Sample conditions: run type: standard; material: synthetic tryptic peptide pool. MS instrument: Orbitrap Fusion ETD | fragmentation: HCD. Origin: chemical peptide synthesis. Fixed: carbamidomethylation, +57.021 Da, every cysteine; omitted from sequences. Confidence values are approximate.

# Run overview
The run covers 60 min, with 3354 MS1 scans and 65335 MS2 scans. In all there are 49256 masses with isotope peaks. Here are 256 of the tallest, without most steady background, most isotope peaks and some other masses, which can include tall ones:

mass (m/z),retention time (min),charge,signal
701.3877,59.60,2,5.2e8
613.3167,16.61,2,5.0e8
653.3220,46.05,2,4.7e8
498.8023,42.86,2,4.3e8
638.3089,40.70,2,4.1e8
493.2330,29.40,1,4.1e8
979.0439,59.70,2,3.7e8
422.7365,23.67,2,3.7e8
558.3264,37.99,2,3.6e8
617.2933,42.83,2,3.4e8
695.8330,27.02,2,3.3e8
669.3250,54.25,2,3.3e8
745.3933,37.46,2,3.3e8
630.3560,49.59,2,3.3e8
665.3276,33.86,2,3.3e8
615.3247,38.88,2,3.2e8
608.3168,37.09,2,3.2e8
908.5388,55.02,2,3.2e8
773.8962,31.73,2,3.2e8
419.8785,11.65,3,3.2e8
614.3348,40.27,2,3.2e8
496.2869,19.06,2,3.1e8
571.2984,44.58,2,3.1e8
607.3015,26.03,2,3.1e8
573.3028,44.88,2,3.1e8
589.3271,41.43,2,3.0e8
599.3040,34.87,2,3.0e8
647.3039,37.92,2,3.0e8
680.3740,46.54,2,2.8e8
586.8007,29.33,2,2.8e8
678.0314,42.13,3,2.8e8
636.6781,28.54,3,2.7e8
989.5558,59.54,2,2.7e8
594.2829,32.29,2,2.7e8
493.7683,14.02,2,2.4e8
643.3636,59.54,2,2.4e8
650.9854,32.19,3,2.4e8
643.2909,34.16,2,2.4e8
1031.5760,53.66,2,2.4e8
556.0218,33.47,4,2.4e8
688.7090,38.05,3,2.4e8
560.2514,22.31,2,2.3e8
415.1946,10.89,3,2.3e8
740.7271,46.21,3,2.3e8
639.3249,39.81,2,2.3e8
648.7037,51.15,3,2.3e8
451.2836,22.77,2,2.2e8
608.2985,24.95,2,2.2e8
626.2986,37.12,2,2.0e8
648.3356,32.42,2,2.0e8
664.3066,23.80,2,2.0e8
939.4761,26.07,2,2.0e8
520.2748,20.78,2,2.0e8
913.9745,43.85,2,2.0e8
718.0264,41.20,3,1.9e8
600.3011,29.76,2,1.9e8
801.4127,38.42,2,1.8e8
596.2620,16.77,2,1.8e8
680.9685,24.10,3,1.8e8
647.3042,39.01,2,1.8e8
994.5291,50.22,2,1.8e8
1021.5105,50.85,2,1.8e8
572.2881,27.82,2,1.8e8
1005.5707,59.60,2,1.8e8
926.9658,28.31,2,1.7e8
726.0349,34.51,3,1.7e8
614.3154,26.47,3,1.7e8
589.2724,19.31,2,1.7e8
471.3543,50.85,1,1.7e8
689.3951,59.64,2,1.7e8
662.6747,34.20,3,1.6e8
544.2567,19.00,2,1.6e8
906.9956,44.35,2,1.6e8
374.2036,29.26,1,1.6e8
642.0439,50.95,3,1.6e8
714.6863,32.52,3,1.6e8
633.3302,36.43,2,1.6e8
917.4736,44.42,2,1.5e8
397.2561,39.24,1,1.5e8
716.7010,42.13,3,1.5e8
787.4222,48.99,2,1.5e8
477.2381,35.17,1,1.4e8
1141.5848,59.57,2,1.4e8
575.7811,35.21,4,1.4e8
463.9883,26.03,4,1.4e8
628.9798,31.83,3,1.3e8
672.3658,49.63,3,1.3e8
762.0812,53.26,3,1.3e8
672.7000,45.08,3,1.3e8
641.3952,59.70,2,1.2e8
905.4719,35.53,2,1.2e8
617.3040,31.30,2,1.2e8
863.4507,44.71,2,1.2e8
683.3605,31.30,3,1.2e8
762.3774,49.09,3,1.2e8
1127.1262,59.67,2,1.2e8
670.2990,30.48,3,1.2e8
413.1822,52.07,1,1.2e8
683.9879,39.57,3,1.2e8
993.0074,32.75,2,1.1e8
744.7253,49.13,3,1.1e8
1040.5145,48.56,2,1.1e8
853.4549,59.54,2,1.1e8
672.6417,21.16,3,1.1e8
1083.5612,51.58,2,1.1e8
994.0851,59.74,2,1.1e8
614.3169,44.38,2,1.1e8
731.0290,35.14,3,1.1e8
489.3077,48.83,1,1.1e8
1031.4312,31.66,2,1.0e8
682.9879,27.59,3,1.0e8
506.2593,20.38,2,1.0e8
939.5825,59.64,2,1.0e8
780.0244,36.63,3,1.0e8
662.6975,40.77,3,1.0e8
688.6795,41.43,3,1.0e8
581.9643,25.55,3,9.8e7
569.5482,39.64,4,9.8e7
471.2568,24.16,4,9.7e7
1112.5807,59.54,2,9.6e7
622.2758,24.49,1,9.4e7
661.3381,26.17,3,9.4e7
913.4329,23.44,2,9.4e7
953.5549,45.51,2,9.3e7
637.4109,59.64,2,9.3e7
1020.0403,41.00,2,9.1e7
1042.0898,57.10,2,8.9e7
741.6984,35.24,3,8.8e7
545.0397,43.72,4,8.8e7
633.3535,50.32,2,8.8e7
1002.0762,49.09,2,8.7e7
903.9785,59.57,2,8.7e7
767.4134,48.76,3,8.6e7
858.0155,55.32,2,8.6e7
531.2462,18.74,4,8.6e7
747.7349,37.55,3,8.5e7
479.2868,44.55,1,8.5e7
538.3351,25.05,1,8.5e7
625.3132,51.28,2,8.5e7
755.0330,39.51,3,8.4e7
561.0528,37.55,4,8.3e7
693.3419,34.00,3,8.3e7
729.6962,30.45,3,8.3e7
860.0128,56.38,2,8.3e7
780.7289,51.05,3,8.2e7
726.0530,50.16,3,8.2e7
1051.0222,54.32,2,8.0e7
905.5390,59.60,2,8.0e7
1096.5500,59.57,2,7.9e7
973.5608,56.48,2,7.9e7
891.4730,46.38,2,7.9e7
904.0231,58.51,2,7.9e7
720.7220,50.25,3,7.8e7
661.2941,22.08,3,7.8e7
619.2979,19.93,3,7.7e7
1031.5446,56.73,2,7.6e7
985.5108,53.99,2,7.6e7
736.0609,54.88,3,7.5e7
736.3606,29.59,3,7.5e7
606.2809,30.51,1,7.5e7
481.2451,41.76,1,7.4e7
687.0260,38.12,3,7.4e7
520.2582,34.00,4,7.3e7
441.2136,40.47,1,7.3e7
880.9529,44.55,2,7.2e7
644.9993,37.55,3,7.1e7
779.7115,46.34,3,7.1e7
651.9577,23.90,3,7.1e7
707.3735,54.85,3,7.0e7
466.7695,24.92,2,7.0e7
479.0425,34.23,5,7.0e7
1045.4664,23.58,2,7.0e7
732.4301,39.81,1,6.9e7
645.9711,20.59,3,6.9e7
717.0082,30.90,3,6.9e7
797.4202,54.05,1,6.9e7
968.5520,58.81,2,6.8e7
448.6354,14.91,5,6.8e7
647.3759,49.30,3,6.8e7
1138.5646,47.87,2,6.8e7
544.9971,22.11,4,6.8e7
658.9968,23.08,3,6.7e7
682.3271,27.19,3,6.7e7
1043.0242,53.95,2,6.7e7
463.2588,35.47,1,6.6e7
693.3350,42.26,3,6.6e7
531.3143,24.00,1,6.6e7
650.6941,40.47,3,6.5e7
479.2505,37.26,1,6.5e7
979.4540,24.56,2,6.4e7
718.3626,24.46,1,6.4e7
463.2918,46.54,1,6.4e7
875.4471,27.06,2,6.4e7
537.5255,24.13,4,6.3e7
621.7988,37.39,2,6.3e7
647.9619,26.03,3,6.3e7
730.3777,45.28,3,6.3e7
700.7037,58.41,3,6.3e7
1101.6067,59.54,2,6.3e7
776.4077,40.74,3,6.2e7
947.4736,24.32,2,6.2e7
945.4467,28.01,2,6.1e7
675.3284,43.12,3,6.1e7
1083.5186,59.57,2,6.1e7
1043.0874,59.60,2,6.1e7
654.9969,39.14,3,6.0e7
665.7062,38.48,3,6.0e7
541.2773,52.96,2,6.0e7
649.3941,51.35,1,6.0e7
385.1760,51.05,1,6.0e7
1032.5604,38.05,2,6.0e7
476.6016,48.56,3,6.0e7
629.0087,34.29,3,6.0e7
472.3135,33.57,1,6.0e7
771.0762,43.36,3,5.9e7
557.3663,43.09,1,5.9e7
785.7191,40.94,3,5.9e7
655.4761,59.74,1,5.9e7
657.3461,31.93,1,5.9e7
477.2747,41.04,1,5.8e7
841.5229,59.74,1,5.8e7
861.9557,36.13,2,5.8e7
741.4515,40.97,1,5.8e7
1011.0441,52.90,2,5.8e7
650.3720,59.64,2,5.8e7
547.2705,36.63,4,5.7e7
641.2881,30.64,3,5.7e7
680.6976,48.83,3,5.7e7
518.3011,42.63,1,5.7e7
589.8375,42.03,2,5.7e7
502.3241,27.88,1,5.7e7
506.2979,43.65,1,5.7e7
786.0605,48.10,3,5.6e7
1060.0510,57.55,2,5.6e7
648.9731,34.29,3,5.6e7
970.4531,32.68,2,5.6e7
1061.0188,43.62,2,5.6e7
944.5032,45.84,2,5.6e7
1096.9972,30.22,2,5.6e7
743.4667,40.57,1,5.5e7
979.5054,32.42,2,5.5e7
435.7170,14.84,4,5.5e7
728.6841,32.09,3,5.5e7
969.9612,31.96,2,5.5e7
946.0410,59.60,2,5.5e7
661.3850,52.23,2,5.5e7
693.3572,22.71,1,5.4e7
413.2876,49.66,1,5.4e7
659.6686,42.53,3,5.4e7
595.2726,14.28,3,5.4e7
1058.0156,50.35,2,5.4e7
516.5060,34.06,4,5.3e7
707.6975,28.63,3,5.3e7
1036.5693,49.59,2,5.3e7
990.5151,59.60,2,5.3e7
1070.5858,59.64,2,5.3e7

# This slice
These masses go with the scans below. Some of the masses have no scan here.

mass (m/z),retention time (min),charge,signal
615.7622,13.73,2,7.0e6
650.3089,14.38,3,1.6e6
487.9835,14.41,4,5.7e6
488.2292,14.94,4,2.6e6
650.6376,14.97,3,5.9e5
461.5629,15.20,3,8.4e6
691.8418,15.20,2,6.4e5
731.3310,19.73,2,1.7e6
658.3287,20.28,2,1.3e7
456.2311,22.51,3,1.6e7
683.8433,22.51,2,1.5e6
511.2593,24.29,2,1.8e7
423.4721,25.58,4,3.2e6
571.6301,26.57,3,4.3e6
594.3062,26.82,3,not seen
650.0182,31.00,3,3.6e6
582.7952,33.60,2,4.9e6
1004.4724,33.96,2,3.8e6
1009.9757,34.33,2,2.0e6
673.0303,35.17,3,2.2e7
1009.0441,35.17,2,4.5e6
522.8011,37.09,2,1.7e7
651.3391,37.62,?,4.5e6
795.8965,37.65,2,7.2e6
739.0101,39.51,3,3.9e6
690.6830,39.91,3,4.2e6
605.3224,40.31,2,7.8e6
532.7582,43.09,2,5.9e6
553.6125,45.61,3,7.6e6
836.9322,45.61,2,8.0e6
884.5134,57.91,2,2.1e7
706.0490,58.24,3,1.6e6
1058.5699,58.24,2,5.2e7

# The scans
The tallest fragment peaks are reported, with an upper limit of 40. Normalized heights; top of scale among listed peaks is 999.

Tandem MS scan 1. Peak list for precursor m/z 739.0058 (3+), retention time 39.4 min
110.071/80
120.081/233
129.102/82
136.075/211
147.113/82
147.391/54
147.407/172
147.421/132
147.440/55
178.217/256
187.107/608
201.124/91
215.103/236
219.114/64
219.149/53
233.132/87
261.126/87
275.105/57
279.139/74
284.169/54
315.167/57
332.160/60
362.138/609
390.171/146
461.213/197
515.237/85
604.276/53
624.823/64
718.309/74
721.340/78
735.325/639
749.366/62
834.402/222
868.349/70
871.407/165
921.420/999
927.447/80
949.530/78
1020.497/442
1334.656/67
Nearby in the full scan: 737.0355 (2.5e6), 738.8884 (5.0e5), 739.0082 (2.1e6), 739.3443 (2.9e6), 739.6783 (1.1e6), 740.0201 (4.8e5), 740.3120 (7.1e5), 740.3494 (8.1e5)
Sequence: DVM(+15.99)LENYSNLVSVGYCAHK - very likely, 90%
Marked peaks:
y1 +K	147.11
y2 +H	284.17
y4 +CA	515.24
y6 +GY	735.33
y7 +V	834.40
y8 +S	921.42
y8^2+	461.21
y9 +V	1020.50
y12 +SNL	1334.66
y13^2+ +Y	749.37
y16^2+ +LEN	927.45
b2 +DV	215.10
b3 +M(+15.99)	362.14
b6 +LEN	718.31
y1-18	129.10
a2	187.11
internal M(+15.99)L-28	233.13
internal M(+15.99)L	261.13
internal SNL	315.17
internal M(+15.99)LE	390.17
imm H	110.07
imm Y	136.08

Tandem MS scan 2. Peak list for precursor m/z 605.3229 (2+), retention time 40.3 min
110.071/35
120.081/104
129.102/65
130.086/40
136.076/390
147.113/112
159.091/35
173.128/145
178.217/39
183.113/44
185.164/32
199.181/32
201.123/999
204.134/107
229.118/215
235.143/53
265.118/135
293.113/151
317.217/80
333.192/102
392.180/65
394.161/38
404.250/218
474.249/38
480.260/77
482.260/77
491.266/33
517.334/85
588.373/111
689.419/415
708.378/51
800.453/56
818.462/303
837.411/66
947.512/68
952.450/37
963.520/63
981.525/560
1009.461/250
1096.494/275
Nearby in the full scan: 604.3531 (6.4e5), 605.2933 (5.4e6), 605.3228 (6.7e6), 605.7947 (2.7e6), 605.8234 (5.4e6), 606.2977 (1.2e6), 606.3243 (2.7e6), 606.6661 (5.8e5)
Sequence: DIYETAISLGK - near certain, 99%
Marked peaks:
y1 +K	147.11
y2 +G	204.13
y3 +L	317.22
y4 +S	404.25
y5 +I	517.33
y6 +A	588.37
y7 +T	689.42
y8 +E	818.46
y9 +Y	981.53
y9^2+	491.27
b2 +DI	229.12
b3 +Y	392.18
y1-18	129.10
y1-17	130.09
y8-18	800.45
y9-18	963.52
y9-18^2+	482.26
a2	201.12
internal YE-28	265.12
internal YE	293.11
internal YET	394.16
imm Y	136.08

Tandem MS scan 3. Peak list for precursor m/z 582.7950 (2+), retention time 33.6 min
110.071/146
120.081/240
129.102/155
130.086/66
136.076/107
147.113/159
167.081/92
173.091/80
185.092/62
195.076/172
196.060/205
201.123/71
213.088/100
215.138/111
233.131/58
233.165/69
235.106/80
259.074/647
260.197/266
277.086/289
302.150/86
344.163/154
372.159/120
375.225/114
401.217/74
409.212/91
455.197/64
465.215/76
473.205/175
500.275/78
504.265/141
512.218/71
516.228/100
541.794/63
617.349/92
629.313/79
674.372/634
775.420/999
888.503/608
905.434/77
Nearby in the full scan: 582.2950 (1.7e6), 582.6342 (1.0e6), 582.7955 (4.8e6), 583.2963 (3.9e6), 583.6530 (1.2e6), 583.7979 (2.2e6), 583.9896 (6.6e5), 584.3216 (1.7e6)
Sequence: EM(+15.99)ITGLEDLK - near certain, 99%
Marked peaks:
y1 +K	147.11
y2 +L	260.20
y3 +D	375.23
y4 +E	504.27
y5 +L	617.35
y6 +G	674.37
y7 +T	775.42
y8 +I	888.50
b2 +EM(+15.99)	277.09
y1-18	129.10
y1-17	130.09
b2-64	213.09
b2-18	259.07
b3-18	372.16
b4-18	473.21
internal IT	215.14

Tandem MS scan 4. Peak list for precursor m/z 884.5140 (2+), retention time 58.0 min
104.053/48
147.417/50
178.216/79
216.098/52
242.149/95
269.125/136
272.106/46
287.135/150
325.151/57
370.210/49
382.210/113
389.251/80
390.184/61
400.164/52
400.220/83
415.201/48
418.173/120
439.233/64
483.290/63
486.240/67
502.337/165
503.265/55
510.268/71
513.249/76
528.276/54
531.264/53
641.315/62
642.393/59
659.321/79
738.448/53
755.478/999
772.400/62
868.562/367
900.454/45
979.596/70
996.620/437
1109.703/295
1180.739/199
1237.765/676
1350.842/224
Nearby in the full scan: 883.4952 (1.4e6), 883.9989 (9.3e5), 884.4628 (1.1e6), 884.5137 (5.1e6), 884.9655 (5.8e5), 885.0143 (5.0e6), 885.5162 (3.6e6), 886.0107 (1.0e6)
Sequence: MSAGALGALQLPGVLTRL - near certain, 99%
Marked peaks:
y3 +TRL	389.25
y4 +L	502.34
y7 +PGV	755.48
y8 +L	868.56
y9 +Q	996.62
y10 +L	1109.70
y11 +A	1180.74
y12 +G	1237.77
y13 +L	1350.84
b5	418.17
b6 +L	531.26
b8 +GA	659.32
b9 +L	772.40
b10 +Q	900.45
y7-17	738.45
y9-17	979.60
b3-18	272.11
b5-18	400.16
b6-18	513.25
b8-18	641.32
a5	390.18
a6	503.27
internal SAG	216.10
internal LQ	242.15
internal SAGA	287.14
internal GALQ	370.21
imm M	104.05

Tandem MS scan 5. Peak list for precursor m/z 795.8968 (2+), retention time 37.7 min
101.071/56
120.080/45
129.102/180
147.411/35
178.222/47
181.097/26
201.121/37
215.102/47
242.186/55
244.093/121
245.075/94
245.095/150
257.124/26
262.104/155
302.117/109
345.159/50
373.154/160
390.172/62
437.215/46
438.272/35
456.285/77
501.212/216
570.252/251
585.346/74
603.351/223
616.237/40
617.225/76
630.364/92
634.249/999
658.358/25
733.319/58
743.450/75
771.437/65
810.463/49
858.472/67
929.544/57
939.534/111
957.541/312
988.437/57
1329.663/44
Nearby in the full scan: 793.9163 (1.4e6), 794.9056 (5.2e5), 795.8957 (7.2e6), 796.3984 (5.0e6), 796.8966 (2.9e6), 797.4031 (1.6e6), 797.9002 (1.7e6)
Sequence: VDLKFPASVPM(+15.99)GAQD - near certain, 99%
Marked peaks:
y2 +QD	262.10
y6	634.25
y7 +V	733.32
y10 +PAS	988.44
b2 +VD	215.10
b4 +LK	456.29
b5 +F	603.35
b7 +PA	771.44
b8 +S	858.47
b9 +V	957.54
y2-18	244.09
y2-17	245.08
y6-64	570.25
y6-18	616.24
y6-17	617.23
b4-18	438.27
b5-18	585.35
b9-18	939.53
a7	743.45
a9	929.54
internal LK	242.19
internal PM(+15.99)	245.10
internal GAQ	257.12
internal PM(+15.99)G	302.12
internal PM(+15.99)GA	373.15
internal PM(+15.99)GAQ	501.21
imm Q	101.07
imm F	120.08

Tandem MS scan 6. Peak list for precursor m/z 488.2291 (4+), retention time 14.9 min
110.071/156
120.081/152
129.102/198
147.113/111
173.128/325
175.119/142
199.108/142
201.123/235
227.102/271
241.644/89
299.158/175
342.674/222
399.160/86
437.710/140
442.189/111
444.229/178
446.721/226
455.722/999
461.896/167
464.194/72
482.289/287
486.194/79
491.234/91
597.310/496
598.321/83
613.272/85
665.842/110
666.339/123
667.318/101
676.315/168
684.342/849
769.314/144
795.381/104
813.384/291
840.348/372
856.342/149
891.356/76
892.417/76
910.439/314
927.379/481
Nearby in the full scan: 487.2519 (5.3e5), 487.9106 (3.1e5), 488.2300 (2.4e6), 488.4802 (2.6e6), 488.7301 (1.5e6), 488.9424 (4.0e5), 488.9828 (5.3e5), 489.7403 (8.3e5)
Sequence: LSSSSHPGSEAPESN(+0.98)GLHR - near certain, 98%
Marked peaks:
y1 +R	175.12
y4^2+ +GLH	241.64
y5 +N(+0.98)	597.31
y5^2+	299.16
y6 +S	684.34
y6^2+	342.67
y7 +E	813.38
y8 +P	910.44
y8^2+	455.72
y13^2+	676.32
b2 +LS	201.12
y6-17	667.32
y7-18	795.38
y8-18^2+	446.72
a2	173.13
internal PE-28	199.11
internal PE	227.10
internal SSSH	399.16
internal PGSEA	442.19
imm H	110.07
y5 isotope	598.32

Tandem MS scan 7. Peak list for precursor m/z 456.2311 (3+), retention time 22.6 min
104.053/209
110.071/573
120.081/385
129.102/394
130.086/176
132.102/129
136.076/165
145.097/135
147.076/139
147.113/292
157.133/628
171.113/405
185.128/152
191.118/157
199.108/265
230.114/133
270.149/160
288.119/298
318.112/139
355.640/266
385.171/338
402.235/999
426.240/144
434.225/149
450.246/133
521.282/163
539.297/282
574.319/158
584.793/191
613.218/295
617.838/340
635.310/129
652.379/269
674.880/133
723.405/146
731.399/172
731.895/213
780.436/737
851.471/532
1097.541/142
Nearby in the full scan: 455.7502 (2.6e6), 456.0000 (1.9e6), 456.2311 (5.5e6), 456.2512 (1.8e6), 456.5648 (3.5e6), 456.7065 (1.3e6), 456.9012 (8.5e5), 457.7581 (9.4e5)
Sequence: PTADMAGALHPSAK - near certain, 99%
Marked peaks:
y1 +K	147.11
y4 +PSA	402.24
y5 +H	539.30
y6 +L	652.38
y8 +GA	780.44
y9 +A	851.47
y9^2+	426.24
y11 +DM	1097.54
y12^2+ +A	584.79
y13^2+ +T	635.31
b2 +PT	199.11
b4 +AD	385.17
y1-18	129.10
y1-17	130.09
y5-18	521.28
a2	171.11
internal AL-28	157.13
internal AL	185.13
internal TAD	288.12
internal ADM	318.11
imm M	104.05
imm H	110.07

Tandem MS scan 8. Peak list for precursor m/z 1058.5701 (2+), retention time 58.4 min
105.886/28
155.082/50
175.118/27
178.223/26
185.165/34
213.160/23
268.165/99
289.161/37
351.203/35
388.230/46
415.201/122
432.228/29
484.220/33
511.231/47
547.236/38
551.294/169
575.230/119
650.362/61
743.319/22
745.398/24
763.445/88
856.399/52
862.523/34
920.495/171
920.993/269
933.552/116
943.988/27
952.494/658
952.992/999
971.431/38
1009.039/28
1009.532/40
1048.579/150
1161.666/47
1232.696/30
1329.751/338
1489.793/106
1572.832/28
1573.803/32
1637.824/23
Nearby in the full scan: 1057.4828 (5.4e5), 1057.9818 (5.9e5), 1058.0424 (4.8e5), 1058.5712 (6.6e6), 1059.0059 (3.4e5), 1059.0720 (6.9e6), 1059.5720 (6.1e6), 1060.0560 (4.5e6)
Sequence: VLPGLM(+15.99)CPAIDAVLVYVNR - near certain, 98%
Marked peaks:
y1 +R	175.12
y2 +N	289.16
y3 +V	388.23
y4 +Y	551.29
y5 +V	650.36
y6 +L	763.45
y7 +V	862.52
y8 +A	933.55
y9 +D	1048.58
y10 +I	1161.67
y11 +A	1232.70
y12 +P	1329.75
y13 +C	1489.79
y13^2+	745.40
y17^2+	952.49
y18^2+ +L	1009.04
b2 +VL	213.16
y14-64	1572.83
y17-64^2+	920.50
y17-17^2+	943.99
a2	185.17
internal PG	155.08
internal LPG	268.17
internal PGLM(+15.99)	415.20
internal PGLM(+15.99)C	575.23
y17-64^2+ isotope	920.99
y17^2+ isotope	952.99
y18^2+ isotope	1009.53

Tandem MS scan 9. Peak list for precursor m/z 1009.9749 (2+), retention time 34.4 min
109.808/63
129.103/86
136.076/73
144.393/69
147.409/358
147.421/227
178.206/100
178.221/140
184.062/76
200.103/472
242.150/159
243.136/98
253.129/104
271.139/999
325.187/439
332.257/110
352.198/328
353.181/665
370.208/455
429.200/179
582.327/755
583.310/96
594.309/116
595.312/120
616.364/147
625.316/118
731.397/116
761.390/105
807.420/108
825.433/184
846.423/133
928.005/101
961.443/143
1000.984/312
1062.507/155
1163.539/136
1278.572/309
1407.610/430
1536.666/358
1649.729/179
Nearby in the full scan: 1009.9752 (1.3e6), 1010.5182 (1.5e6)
Sequence: QAAVLEEDTTDDDNLELK - near certain, 99%
Marked peaks:
y5	616.36
y6 +D	731.40
y7 +D	846.42
y8 +D	961.44
y9 +T	1062.51
y10 +T	1163.54
y11 +D	1278.57
y12 +E	1407.61
y13 +E	1536.67
y14 +L	1649.73
b2 +QA	200.10
b3 +A	271.14
b4 +V	370.21
y1-18	129.10
b3-18	253.13
b4-18	352.20
b4-17	353.18
b6-17	595.31
internal AAV	242.15
internal LE	243.14

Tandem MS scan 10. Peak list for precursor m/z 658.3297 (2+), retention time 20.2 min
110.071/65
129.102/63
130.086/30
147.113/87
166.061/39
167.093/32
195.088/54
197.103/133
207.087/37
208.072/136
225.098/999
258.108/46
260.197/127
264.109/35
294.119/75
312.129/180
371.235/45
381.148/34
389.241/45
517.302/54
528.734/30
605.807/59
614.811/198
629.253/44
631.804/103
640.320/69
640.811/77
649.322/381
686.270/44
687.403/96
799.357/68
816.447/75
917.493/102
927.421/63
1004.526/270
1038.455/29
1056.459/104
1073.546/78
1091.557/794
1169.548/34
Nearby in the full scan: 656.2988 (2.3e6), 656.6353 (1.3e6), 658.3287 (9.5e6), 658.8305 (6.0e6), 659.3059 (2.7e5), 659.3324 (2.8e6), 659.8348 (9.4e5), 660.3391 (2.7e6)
Sequence: SHSSTEGLQELK - near certain, 99%
Marked peaks:
y1 +K	147.11
y2 +L	260.20
y3 +E	389.24
y4 +Q	517.30
y6 +GL	687.40
y7 +E	816.45
y8 +T	917.49
y9 +S	1004.53
y10 +S	1091.56
y11^2+ +H	614.81
b2 +SH	225.10
b3 +S	312.13
b6 +STE	629.25
b7 +G	686.27
b8 +L	799.36
b9 +Q	927.42
b10 +E	1056.46
b10^2+	528.73
b11 +L	1169.55
y1-18	129.10
y1-17	130.09
y3-18	371.24
y10-18	1073.55
y11-18^2+	605.81
b2-18	207.09
b3-18	294.12
b4-18	381.15
b10-18	1038.46
a2	197.10
prec-18^2+	649.32
internal QE	258.11
imm H	110.07

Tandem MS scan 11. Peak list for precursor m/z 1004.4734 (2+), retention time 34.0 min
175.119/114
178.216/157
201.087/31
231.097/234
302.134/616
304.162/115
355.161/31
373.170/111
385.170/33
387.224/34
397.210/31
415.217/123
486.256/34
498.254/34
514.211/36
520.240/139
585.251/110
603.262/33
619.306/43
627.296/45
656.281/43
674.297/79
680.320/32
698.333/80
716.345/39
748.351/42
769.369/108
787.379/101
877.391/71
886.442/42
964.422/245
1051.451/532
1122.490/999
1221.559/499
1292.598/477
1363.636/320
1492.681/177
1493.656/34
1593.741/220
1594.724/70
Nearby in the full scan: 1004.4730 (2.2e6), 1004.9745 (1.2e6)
Sequence: TEAITEAAVASSEEVSEER - near certain, 99%
Marked peaks:
y1 +R	175.12
y2 +E	304.16
y4 +SE	520.24
y5 +V	619.31
y6 +E	748.35
y7 +E	877.39
y8 +S	964.42
y9 +S	1051.45
y10 +A	1122.49
y11 +V	1221.56
y12 +A	1292.60
y13 +A	1363.64
y14 +E	1492.68
y15 +T	1593.74
b2 +TE	231.10
b3 +A	302.13
b4 +I	415.22
b7 +TEA	716.35
b8 +A	787.38
b9 +V	886.44
b4-18	397.21
b5-18	498.25
b6-18	627.30
b7-18	698.33
b8-18	769.37
a4	387.22
internal EA	201.09
internal TEAA	373.17
y15 isotope	1594.72

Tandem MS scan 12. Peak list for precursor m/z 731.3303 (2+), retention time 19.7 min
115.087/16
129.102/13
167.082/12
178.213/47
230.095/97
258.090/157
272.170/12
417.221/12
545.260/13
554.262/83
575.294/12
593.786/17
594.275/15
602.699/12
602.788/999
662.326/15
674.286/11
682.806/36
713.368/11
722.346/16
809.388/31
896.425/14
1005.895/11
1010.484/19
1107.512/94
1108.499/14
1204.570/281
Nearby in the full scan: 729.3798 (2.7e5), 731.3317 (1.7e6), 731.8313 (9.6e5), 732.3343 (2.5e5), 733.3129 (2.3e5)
Sequence: PCPPNSFSSAGGQR - near certain, 99%
Marked peaks:
y4	417.22
y6 +SA	575.29
y7 +S	662.33
y8 +F	809.39
y9 +S	896.43
y11 +PN	1107.51
y11^2+	554.26
y12 +P	1204.57
y12^2+	602.79
y13^2+ +C	682.81
b2 +PC	258.09
y11-18^2+	545.26
y12-18^2+	593.79
y12-17^2+	594.28
y13-17^2+	674.29
a2	230.10
y11 isotope	1108.50

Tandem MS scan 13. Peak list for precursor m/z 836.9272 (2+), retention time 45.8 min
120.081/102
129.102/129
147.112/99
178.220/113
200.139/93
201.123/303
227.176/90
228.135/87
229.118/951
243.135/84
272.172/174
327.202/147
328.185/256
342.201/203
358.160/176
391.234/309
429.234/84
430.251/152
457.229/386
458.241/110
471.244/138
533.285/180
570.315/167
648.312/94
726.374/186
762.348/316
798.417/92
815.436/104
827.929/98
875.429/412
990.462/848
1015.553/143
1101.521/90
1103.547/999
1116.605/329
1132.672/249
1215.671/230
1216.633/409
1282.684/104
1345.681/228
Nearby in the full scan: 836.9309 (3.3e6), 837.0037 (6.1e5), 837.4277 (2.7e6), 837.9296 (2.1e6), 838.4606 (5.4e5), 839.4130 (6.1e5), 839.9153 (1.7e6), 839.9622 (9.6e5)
Sequence: VEVEIIDINDNFPR - very likely, 90%
Marked peaks:
y2 +PR	272.17
y4 +NF	533.29
y5 +D	648.31
y6 +N	762.35
y7 +I	875.43
y8 +D	990.46
y9 +I	1103.55
y10 +I	1216.63
y11 +E	1345.68
b2 +VE	229.12
b3 +V	328.19
b4 +E	457.23
b5 +I	570.32
b7 +ID	798.42
a2	201.12
a4	429.23
prec-18^2+	827.93
internal IN-28	200.14
internal II	227.18
internal IN	228.14
internal EI	243.14
internal VEI	342.20
internal EVE	358.16
internal EVEI	471.24
imm F	120.08

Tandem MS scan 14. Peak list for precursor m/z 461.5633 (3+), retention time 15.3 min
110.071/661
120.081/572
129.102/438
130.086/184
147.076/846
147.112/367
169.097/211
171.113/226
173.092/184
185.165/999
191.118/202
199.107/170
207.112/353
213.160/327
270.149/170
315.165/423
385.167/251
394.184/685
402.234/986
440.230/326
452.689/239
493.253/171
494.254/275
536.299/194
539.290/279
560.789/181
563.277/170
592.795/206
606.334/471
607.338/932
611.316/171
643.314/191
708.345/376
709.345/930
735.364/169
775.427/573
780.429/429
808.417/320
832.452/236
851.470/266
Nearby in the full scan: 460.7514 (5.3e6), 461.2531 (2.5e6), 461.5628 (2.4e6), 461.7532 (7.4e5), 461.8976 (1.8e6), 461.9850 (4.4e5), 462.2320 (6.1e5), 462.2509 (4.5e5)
Relative to scan 7, this peptide measures about 16.00 Da heavier. The peaks in common include that scan's b2, b4, y1, y4, y5, y8 and y9. Shifted by that mass, divided by the ion's charge: scan 7's y12^2+ to 592.80, y13^2+ to 643.31.
Sequence: PTADM(+15.99)AGALHPSAK - near certain, 99%
Marked peaks:
y1 +K	147.11
y4 +PSA	402.23
y5 +H	539.29
y8 +GAL	780.43
y9 +A	851.47
y12^2+ +ADM(+15.99)	592.80
y13^2+ +T	643.31
b2 +PT	199.11
b3 +A	270.15
b4 +D	385.17
y1-18	129.10
y1-17	130.09
y12-64^2+	560.79
y13-64^2+	611.32
a2	171.11
prec-64^3+	440.23
imm H	110.07

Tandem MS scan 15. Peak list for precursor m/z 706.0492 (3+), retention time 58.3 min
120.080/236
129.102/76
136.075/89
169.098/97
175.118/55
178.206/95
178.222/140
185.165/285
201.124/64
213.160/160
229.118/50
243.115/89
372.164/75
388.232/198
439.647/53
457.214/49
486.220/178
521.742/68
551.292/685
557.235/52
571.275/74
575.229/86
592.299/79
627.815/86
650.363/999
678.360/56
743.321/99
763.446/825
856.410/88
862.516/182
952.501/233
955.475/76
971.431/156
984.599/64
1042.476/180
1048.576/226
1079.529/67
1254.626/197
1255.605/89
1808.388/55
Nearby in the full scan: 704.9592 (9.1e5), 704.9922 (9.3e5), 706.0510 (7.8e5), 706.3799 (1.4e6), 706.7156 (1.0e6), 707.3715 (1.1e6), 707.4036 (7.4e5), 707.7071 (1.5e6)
Same neutral mass as scan 8, at another charge and at about the same time. The peaks in common include scan 8's y1, y3, y4, y5, y6, y7, y9 and y17^2+.
Sequence: VLPGLM(+15.99)CPAIDAVLVYVNR - very likely, 95%
Marked peaks:
y1 +R	175.12
y3 +VN	388.23
y4 +Y	551.29
y5 +V	650.36
y6 +L	763.45
y7 +V	862.52
y9 +DA	1048.58
y17^2+	952.50
b2 +VL	213.16
b9	955.48
b12 +IDA	1254.63
a2	185.17
internal PA	169.10
internal ID-28	201.12
internal ID	229.12
internal PGLM(+15.99)C	575.23
imm Y	136.08

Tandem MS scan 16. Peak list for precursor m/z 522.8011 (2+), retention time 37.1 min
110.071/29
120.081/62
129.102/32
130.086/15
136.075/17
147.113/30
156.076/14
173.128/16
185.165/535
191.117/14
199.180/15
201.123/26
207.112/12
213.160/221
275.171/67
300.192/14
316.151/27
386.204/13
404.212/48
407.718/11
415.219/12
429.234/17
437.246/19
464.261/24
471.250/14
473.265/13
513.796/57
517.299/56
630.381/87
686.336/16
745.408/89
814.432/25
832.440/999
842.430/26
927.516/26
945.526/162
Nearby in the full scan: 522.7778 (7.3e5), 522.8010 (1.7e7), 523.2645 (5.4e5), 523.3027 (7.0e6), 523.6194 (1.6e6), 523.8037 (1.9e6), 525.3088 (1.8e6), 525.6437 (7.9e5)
Sequence: VLSDLLEGAK - near certain, 99%
Marked peaks:
y1 +K	147.11
y3 +GA	275.17
y4 +E	404.21
y5 +L	517.30
y6 +L	630.38
y7 +D	745.41
y8 +S	832.44
y9 +L	945.53
y9^2+	473.27
b2 +VL	213.16
b3 +S	300.19
b4 +D	415.22
y1-18	129.10
y1-17	130.09
y2-17	201.12
y4-18	386.20
y8-18	814.43
y8-18^2+	407.72
y9-18	927.52
y9-18^2+	464.26
a2	185.17
prec-18^2+	513.80
internal LSD	316.15
internal LSDL	429.23
internal DLLE	471.25

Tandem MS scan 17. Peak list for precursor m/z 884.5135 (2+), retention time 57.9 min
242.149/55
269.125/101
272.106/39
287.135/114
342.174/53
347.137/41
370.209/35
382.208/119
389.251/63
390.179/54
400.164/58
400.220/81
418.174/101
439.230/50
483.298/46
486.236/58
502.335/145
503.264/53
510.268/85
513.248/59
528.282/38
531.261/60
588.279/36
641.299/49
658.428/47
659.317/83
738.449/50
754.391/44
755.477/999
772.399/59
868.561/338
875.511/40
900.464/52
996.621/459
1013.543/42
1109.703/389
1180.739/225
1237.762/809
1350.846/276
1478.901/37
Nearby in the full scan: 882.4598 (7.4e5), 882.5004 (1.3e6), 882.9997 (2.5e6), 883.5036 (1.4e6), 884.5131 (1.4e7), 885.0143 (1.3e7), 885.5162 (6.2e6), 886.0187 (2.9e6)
The same precursor as scan 4 and at about the same time. The peaks in common include that scan's y4, y7, y8, y9, y10, y11, y12 and y13.
Sequence: MSAGALGALQLPGVLTRL - near certain, 99%
Marked peaks:
y3 +TRL	389.25
y4 +L	502.34
y6 +GV	658.43
y7 +P	755.48
y8 +L	868.56
y9 +Q	996.62
y10 +L	1109.70
y11 +A	1180.74
y12 +G	1237.76
y13 +L	1350.85
y15 +GA	1478.90
b4	347.14
b5 +A	418.17
b6 +L	531.26
b7 +G	588.28
b8 +A	659.32
b9 +L	772.40
b10 +Q	900.46
b11 +L	1013.54
y7-17	738.45
b3-18	272.11
b5-18	400.16
b6-18	513.25
b9-18	754.39
a5	390.18
a6	503.26
prec-18^2+	875.51
internal LQ	242.15
internal SAGA	287.14
internal GALQ	370.21

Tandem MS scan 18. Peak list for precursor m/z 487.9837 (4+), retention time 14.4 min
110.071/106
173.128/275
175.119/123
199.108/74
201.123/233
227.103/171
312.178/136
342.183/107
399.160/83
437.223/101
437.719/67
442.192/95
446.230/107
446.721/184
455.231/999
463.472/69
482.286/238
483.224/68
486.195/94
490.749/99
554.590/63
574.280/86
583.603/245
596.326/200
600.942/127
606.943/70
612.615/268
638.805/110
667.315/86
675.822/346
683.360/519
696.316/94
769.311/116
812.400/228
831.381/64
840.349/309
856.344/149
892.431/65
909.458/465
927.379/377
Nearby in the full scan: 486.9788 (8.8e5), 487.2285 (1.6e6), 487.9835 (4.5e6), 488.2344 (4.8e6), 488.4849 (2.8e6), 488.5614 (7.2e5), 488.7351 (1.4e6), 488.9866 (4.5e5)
Against scan 6, the neutral mass is about 0.98 Da lighter. The peaks in common include that scan's b2 and y1. Shifted by that mass, divided by the ion's charge: scan 6's y5 to 596.33, y6 to 683.36, y6^2+ to 342.18, y7 to 812.40, y8 to 909.46.
Sequence: LSSSSHPGSEAPESNGLHR - near certain, 99%
Marked peaks:
y1 +R	175.12
y2 +H	312.18
y4 +GL	482.29
y5 +N	596.33
y6 +S	683.36
y6^2+	342.18
y7 +E	812.40
y8 +P	909.46
y8^2+	455.23
y9^2+ +A	490.75
y13^2+	675.82
y16^2+ +SSH	831.38
y16^3+	554.59
y17^3+ +S	583.60
y18^3+ +S	612.62
b2 +LS	201.12
y8-17	892.43
y8-17^2+	446.72
y13-17^2+	667.32
a2	173.13
internal PE-28	199.11
internal PE	227.10
internal SSSH	399.16
internal PGSEA	442.19
imm H	110.07

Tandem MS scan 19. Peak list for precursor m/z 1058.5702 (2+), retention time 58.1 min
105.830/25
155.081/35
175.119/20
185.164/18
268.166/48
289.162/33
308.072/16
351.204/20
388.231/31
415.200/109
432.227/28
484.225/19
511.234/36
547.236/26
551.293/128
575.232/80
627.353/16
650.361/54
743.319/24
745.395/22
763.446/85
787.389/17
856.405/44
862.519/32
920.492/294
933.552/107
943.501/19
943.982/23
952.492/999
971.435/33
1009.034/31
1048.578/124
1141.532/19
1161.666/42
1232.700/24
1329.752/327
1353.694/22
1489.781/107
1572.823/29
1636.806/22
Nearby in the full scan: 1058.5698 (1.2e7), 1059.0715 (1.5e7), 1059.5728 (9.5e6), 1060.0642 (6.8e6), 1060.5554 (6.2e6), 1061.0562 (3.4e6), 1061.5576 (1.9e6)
Same neutral mass as scan 15, at another charge and at about the same time. The peaks in common include that scan's y1, y3, y4, y5, y6, y7, y9 and y17^2+.
Sequence: VLPGLM(+15.99)CPAIDAVLVYVNR - near certain, 99%
Marked peaks:
y1 +R	175.12
y2 +N	289.16
y3 +V	388.23
y4 +Y	551.29
y5 +V	650.36
y6 +L	763.45
y7 +V	862.52
y8 +A	933.55
y9 +D	1048.58
y10 +I	1161.67
y11 +A	1232.70
y12 +P	1329.75
y13 +C	1489.78
y13^2+	745.40
y14 +M(+15.99)	1636.81
y17^2+ +PGL	952.49
y18^2+ +L	1009.03
b6	627.35
b7 +C	787.39
b13	1353.69
y14-64	1572.82
y17-64^2+	920.49
y17-17^2+	943.98
a2	185.16
internal PG	155.08
internal LPG	268.17
internal M(+15.99)C	308.07
internal PGLM(+15.99)	415.20
internal PGLM(+15.99)C	575.23

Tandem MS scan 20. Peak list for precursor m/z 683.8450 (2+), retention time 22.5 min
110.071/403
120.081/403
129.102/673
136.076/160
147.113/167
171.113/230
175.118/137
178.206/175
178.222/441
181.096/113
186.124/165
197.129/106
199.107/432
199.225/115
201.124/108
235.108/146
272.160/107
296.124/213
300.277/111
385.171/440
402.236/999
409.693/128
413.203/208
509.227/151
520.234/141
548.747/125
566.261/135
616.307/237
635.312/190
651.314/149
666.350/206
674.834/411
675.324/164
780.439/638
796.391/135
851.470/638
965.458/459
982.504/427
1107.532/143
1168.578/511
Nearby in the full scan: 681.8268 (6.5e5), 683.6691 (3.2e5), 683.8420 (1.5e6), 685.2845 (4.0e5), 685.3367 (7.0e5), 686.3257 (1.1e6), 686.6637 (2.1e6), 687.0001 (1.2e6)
The same neutral mass as scan 7, in a different charge state and at about the same time. Shared peaks include scan 7's b2, b4, y1, y4, y8, y9 and y13^2+.
Sequence: PTADMAGALHPSAK - near certain, 99%
Marked peaks:
y1 +K	147.11
y4 +PSA	402.24
y8	780.44
y9 +A	851.47
y10 +M	982.50
y12 +AD	1168.58
y13^2+ +T	635.31
b2 +PT	199.11
b4 +AD	385.17
b10	965.46
y1-18	129.10
y2-17	201.12
b2-18	181.10
b12-18^2+	566.26
a2	171.11
prec-18^2+	674.83
prec-17^2+	675.32
imm H	110.07

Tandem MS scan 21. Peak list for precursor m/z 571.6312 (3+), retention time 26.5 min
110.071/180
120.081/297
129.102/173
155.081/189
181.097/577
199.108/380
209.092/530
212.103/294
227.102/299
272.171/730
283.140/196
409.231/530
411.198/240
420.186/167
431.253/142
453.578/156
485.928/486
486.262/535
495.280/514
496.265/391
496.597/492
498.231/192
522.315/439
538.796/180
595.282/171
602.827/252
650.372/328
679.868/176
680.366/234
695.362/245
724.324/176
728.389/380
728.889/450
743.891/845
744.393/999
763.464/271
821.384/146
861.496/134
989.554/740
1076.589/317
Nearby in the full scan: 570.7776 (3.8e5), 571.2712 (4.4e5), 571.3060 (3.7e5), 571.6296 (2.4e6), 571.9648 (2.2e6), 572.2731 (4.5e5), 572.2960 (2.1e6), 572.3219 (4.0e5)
Sequence: EPPGGAGASPELQLHPR - near certain, 99%
Marked peaks:
y2 +PR	272.17
y3 +H	409.23
y4 +L	522.32
y5 +Q	650.37
y6 +L	763.46
y8 +PE	989.55
y8^2+	495.28
y9 +S	1076.59
y9^2+	538.80
y11^2+ +GA	602.83
y14^2+ +GGA	695.36
y15^2+ +P	743.89
y15^3+	496.27
b2 +EP	227.10
b9	724.32
b10 +P	821.38
b2-18	209.09
b5-18	420.19
a2	199.11
internal PG	155.08
internal PGG	212.10
internal PGGA	283.14
internal PGGAGA	411.20
imm H	110.07
y15^3+ isotope	496.60
y15^2+ isotope	744.39

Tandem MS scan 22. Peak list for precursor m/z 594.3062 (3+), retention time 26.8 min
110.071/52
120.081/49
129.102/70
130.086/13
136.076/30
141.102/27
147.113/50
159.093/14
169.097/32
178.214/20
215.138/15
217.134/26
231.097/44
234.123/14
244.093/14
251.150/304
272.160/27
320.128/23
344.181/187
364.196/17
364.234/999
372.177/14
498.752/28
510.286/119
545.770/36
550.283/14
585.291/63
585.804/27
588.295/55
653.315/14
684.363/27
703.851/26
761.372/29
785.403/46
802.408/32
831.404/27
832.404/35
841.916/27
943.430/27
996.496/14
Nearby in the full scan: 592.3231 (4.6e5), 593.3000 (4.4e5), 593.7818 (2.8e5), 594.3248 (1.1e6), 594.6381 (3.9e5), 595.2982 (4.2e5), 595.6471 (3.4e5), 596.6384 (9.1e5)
Sequence: RLEGEVTPNSLSTSYK - very likely, 85% or other - long shot, 15%
Marked peaks:
y1 +K	147.11
b5	585.29
b6 +V	684.36
b7 +T	785.40
b9 +PN	996.50
b9^2+	498.75
y1-18	129.10
y1-17	130.09
prec-18^3+	588.30
imm Y	136.08

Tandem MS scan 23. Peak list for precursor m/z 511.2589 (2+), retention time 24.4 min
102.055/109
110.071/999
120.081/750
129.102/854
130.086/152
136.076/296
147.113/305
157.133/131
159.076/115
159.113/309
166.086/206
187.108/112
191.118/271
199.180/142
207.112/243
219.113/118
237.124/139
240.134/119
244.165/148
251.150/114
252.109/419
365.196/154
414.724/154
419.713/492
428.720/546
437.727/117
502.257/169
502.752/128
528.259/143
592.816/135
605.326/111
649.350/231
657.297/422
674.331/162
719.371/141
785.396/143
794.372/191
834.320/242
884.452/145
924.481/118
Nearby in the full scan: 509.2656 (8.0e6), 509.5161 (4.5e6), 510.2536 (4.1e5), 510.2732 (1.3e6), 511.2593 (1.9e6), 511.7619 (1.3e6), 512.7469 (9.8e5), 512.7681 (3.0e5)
Sequence: HNIYEKAF - near certain, 99%
Marked peaks:
y1 +F	166.09
y2 +A	237.12
y7	884.45
b2 +HN	252.11
b3 +I	365.20
b4 +Y	528.26
b5 +E	657.30
b6 +K	785.40
b7^2+ +A	428.72
y2-18	219.11
b7-18^2+	419.71
prec-18^2+	502.26
imm E	102.06
imm H	110.07
imm F	120.08
imm Y	136.08
prec-18^2+ isotope	502.75

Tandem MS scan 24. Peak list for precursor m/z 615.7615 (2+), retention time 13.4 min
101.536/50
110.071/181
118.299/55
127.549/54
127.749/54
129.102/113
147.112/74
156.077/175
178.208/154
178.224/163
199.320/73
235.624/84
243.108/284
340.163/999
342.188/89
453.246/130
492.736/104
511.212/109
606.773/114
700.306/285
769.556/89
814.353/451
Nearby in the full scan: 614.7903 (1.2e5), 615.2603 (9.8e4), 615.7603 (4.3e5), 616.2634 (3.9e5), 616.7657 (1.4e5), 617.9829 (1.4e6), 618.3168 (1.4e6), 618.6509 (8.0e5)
Sequence: SSNQNSCLPSH - near certain, 99%
Marked peaks:
y1 +H	156.08
y2 +S	243.11
y3 +P	340.16
y4 +L	453.25
y6 +SC	700.31
y7 +N	814.35
imm H	110.07

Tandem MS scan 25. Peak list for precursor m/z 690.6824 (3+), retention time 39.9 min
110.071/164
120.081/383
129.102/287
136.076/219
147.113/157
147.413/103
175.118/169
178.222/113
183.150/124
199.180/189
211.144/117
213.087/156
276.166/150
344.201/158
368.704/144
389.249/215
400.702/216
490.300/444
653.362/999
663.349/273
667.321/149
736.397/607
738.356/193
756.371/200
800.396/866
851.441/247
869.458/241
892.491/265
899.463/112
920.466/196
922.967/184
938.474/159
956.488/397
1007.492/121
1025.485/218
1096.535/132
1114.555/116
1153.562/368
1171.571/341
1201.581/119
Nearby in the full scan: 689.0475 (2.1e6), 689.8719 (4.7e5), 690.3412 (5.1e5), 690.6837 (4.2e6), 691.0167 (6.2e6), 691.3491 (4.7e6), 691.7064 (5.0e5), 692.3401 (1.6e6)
Sequence: ETAFVHAISSAGVM(+15.99)YTLTR - near certain, 99%
Marked peaks:
y1 +R	175.12
y2 +T	276.17
y3 +L	389.25
y4 +T	490.30
y5 +Y	653.36
y6 +M(+15.99)	800.40
y6^2+	400.70
y7 +V	899.46
y11	1201.58
y17^2+	920.47
b7	756.37
b8 +I	869.46
b9 +S	956.49
b11 +SA	1114.56
b12 +G	1171.57
y6-64	736.40
y6-64^2+	368.70
y8-64	892.49
b2-18	213.09
b6-18	667.32
b7-18	738.36
b8-18	851.44
b9-18	938.47
b10-18	1025.49
b11-18	1096.54
b12-18	1153.56
imm H	110.07
imm F	120.08
imm Y	136.08

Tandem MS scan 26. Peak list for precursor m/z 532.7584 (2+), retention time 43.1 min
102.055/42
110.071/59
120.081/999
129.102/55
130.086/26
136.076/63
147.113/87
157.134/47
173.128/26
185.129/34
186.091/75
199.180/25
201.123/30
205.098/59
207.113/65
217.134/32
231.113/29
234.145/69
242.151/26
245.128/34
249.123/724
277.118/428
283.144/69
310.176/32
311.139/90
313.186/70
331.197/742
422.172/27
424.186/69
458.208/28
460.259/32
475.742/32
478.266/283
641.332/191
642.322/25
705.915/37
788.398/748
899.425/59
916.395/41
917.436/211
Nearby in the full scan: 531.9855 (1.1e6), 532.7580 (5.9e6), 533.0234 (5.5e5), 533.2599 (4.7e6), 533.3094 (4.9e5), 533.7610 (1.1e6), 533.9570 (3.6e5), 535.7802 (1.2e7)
Sequence: FEFYFPSK - near certain, 99%
Marked peaks:
y1 +K	147.11
y2 +S	234.15
y3 +P	331.20
y4 +F	478.27
y5 +Y	641.33
y6 +F	788.40
y7 +E	917.44
b2 +FE	277.12
b3 +F	424.19
y1-18	129.10
y1-17	130.09
y3-18	313.19
y4-18	460.26
y7-18	899.43
a2	249.12
internal FP-28	217.13
internal FP	245.13
internal FY-28	283.14
internal FY	311.14
internal FYF	458.21
imm E	102.06
imm F	120.08
imm Y	136.08

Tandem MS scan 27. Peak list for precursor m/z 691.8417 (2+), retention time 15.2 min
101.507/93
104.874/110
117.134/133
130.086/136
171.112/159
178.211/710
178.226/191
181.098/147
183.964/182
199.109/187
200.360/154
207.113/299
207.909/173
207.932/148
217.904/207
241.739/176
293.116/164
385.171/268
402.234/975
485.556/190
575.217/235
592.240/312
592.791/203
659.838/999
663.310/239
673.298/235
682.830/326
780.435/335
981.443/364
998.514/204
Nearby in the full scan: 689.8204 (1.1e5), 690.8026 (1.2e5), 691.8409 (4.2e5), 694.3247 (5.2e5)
Same neutral mass as scan 14, at another charge and at about the same time. Recurring here: scan 14's b2, b4, y4, y8 and y12^2+.
Sequence: PTADM(+15.99)AGALHPSAK - very likely, 90%
Marked peaks:
y4	402.23
y8	780.44
y10 +M(+15.99)A	998.51
y12^2+ +AD	592.79
b2 +PT	199.11
b4 +AD	385.17
b10	981.44
y1-17	130.09
b2-18	181.10
a2	171.11
prec-64^2+	659.84
prec-18^2+	682.83

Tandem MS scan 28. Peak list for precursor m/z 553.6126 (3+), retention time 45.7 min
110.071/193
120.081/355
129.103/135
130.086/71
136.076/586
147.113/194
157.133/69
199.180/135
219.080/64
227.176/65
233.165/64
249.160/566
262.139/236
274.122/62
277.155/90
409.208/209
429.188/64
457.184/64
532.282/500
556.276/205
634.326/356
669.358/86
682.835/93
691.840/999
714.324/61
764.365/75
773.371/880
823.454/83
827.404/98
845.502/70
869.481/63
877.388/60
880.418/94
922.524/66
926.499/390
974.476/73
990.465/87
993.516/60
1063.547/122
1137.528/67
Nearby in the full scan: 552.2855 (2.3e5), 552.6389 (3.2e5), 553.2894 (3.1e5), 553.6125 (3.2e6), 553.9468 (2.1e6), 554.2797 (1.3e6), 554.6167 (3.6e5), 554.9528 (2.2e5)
Sequence: LYDGFHGSIIFFDK - near certain, 99%
Marked peaks:
y1 +K	147.11
y2 +D	262.14
y3 +F	409.21
y4 +F	556.28
y5 +I	669.36
y7 +SI	869.48
y8 +G	926.50
y9 +H	1063.55
y9^2+	532.28
y11^2+ +GF	634.33
y12^2+ +D	691.84
y13^2+ +Y	773.37
b2 +LY	277.16
b8	877.39
b9 +I	990.47
y1-18	129.10
y1-17	130.09
y12-18^2+	682.84
y13-18^2+	764.37
a2	249.16
internal II-28	199.18
internal II	227.18
internal FHGS	429.19
internal DGFH	457.18
imm H	110.07
imm F	120.08
imm Y	136.08

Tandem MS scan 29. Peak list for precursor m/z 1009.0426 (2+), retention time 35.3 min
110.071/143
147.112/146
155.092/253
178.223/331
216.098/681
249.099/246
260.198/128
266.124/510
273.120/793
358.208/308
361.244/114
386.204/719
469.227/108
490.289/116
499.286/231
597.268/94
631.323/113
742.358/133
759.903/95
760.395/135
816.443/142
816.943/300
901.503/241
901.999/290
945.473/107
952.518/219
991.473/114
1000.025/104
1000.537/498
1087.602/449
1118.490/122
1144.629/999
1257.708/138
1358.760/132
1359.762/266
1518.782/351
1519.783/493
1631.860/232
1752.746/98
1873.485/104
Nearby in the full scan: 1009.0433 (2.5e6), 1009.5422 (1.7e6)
Sequence: NTGIICTIGPASRSVETLK - near certain, 99%
Marked peaks:
y1 +K	147.11
y2 +L	260.20
y3 +T	361.24
y4 +E	490.29
y10	1087.60
y11 +G	1144.63
y12 +I	1257.71
y13 +T	1358.76
y14 +C	1518.78
y14^2+	759.90
y15 +I	1631.86
y15^2+	816.44
y17^2+ +GI	901.50
b2 +NT	216.10
b3 +G	273.12
b4 +I	386.20
b5 +I	499.29
b7-18	742.36
a4	358.21
prec-18^2+	1000.03
prec-17^2+	1000.54
y14^2+ isotope	760.40
y17^2+ isotope	902.00
y14 isotope	1519.78

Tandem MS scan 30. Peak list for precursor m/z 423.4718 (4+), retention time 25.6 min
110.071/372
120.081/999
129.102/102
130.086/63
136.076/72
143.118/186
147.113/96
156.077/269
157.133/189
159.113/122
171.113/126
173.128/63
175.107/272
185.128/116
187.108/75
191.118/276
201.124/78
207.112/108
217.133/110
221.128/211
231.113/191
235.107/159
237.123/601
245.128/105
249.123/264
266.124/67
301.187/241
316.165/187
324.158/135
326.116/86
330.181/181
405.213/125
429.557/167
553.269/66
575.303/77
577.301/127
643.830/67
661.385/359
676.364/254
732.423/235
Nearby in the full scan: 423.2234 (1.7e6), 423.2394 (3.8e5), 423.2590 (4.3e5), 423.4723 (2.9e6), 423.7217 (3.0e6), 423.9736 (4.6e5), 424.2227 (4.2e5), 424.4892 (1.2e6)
Sequence: no confident match

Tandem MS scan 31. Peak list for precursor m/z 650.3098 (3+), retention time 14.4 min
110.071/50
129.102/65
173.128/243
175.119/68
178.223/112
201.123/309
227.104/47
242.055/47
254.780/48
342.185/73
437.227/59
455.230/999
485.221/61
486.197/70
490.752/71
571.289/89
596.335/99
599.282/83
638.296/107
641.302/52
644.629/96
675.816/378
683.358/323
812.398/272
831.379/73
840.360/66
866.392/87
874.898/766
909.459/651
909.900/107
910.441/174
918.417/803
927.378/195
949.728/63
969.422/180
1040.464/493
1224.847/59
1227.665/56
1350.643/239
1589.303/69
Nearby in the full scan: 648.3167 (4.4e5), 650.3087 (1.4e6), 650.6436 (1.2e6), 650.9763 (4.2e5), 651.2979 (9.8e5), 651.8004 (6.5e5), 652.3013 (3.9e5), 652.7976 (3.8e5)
Same neutral mass as scan 18, at another charge and at about the same time. Shared peaks include that scan's y6, y6^2+, y7, y8, y8^2+, y9^2+, y13^2+ and y16^2+.
Sequence: LSSSSHPGSEAPESNGLHR - near certain, 99%
Marked peaks:
y1 +R	175.12
y5	596.34
y6 +S	683.36
y6^2+	342.19
y7 +E	812.40
y8 +P	909.46
y8^2+	455.23
y9^2+ +A	490.75
y13	1350.64
y13^2+	675.82
y16^2+ +SSH	831.38
y17^2+ +S	874.90
y18^2+ +S	918.42
b2 +LS	201.12
b6	599.28
b9 +PGS	840.36
b10 +E	969.42
b10^2+	485.22
b11 +A	1040.46
y17-17^2+	866.39
y18-17^2+	909.90
a2	173.13
a6	571.29
prec-17^3+	644.63
internal PE	227.10
imm H	110.07

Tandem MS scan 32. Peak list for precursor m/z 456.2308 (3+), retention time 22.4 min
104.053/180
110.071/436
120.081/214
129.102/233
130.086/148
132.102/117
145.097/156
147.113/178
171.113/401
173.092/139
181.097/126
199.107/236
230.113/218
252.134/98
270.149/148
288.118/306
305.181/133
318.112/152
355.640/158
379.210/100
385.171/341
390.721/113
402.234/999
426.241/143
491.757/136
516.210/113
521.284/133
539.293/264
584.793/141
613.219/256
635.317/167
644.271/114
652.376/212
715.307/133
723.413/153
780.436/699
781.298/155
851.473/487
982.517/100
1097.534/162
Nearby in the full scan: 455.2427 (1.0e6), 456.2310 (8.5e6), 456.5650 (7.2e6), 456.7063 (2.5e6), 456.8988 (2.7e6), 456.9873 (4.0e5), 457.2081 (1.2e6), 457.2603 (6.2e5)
Same precursor as scan 7 and at about the same time. The peaks in common include that scan's y5, y6, y8, y9, y9^2+, y11, y12^2+ and y13^2+.
Sequence: PTADMAGALHPSAK - near certain, 99%
Marked peaks:
y1 +K	147.11
y3 +SA	305.18
y4 +P	402.23
y5 +H	539.29
y6 +L	652.38
y7 +A	723.41
y8 +G	780.44
y8^2+	390.72
y9 +A	851.47
y9^2+	426.24
y10 +M	982.52
y10^2+	491.76
y11 +D	1097.53
y12^2+ +A	584.79
y13^2+ +T	635.32
b2 +PT	199.11
b4 +AD	385.17
b5 +M	516.21
b7 +AG	644.27
b8 +A	715.31
y1-18	129.10
y1-17	130.09
y5-18	521.28
b2-18	181.10
b3-18	252.13
a2	171.11
internal TA-28	145.10
internal TA	173.09
internal TAD	288.12
internal ADM	318.11
internal GALH	379.21
imm M	104.05
imm H	110.07

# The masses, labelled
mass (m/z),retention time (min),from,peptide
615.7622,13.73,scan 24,SSNQNSCLPSH
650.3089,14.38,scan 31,LSSSSHPGSEAPESNGLHR
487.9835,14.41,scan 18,LSSSSHPGSEAPESNGLHR
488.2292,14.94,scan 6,LSSSSHPGSEAPESN(+0.98)GLHR
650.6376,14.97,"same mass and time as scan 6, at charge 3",LSSSSHPGSEAPESN(+0.98)GLHR
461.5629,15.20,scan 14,PTADM(+15.99)AGALHPSAK
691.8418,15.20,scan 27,PTADM(+15.99)AGALHPSAK
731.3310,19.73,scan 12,PCPPNSFSSAGGQR
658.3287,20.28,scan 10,SHSSTEGLQELK
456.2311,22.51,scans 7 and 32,PTADMAGALHPSAK
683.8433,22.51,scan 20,PTADMAGALHPSAK
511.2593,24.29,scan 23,HNIYEKAF
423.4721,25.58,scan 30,not assigned
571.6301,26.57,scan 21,EPPGGAGASPELQLHPR
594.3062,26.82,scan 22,RLEGEVTPNSLSTSYK
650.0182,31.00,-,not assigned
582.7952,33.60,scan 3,EM(+15.99)ITGLEDLK
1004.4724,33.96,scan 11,TEAITEAAVASSEEVSEER
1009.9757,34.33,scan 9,QAAVLEEDTTDDDNLELK
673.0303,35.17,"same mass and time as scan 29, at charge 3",NTGIICTIGPASRSVETLK
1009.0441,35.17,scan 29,NTGIICTIGPASRSVETLK
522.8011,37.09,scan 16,VLSDLLEGAK
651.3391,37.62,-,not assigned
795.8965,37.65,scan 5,VDLKFPASVPM(+15.99)GAQD
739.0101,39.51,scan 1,DVM(+15.99)LENYSNLVSVGYCAHK
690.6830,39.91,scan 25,ETAFVHAISSAGVM(+15.99)YTLTR
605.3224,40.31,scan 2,DIYETAISLGK
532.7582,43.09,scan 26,FEFYFPSK
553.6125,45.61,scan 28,LYDGFHGSIIFFDK
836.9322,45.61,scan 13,VEVEIIDINDNFPR
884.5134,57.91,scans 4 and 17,MSAGALGALQLPGVLTRL
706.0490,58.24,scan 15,VLPGLM(+15.99)CPAIDAVLVYVNR
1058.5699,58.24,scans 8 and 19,VLPGLM(+15.99)CPAIDAVLVYVNR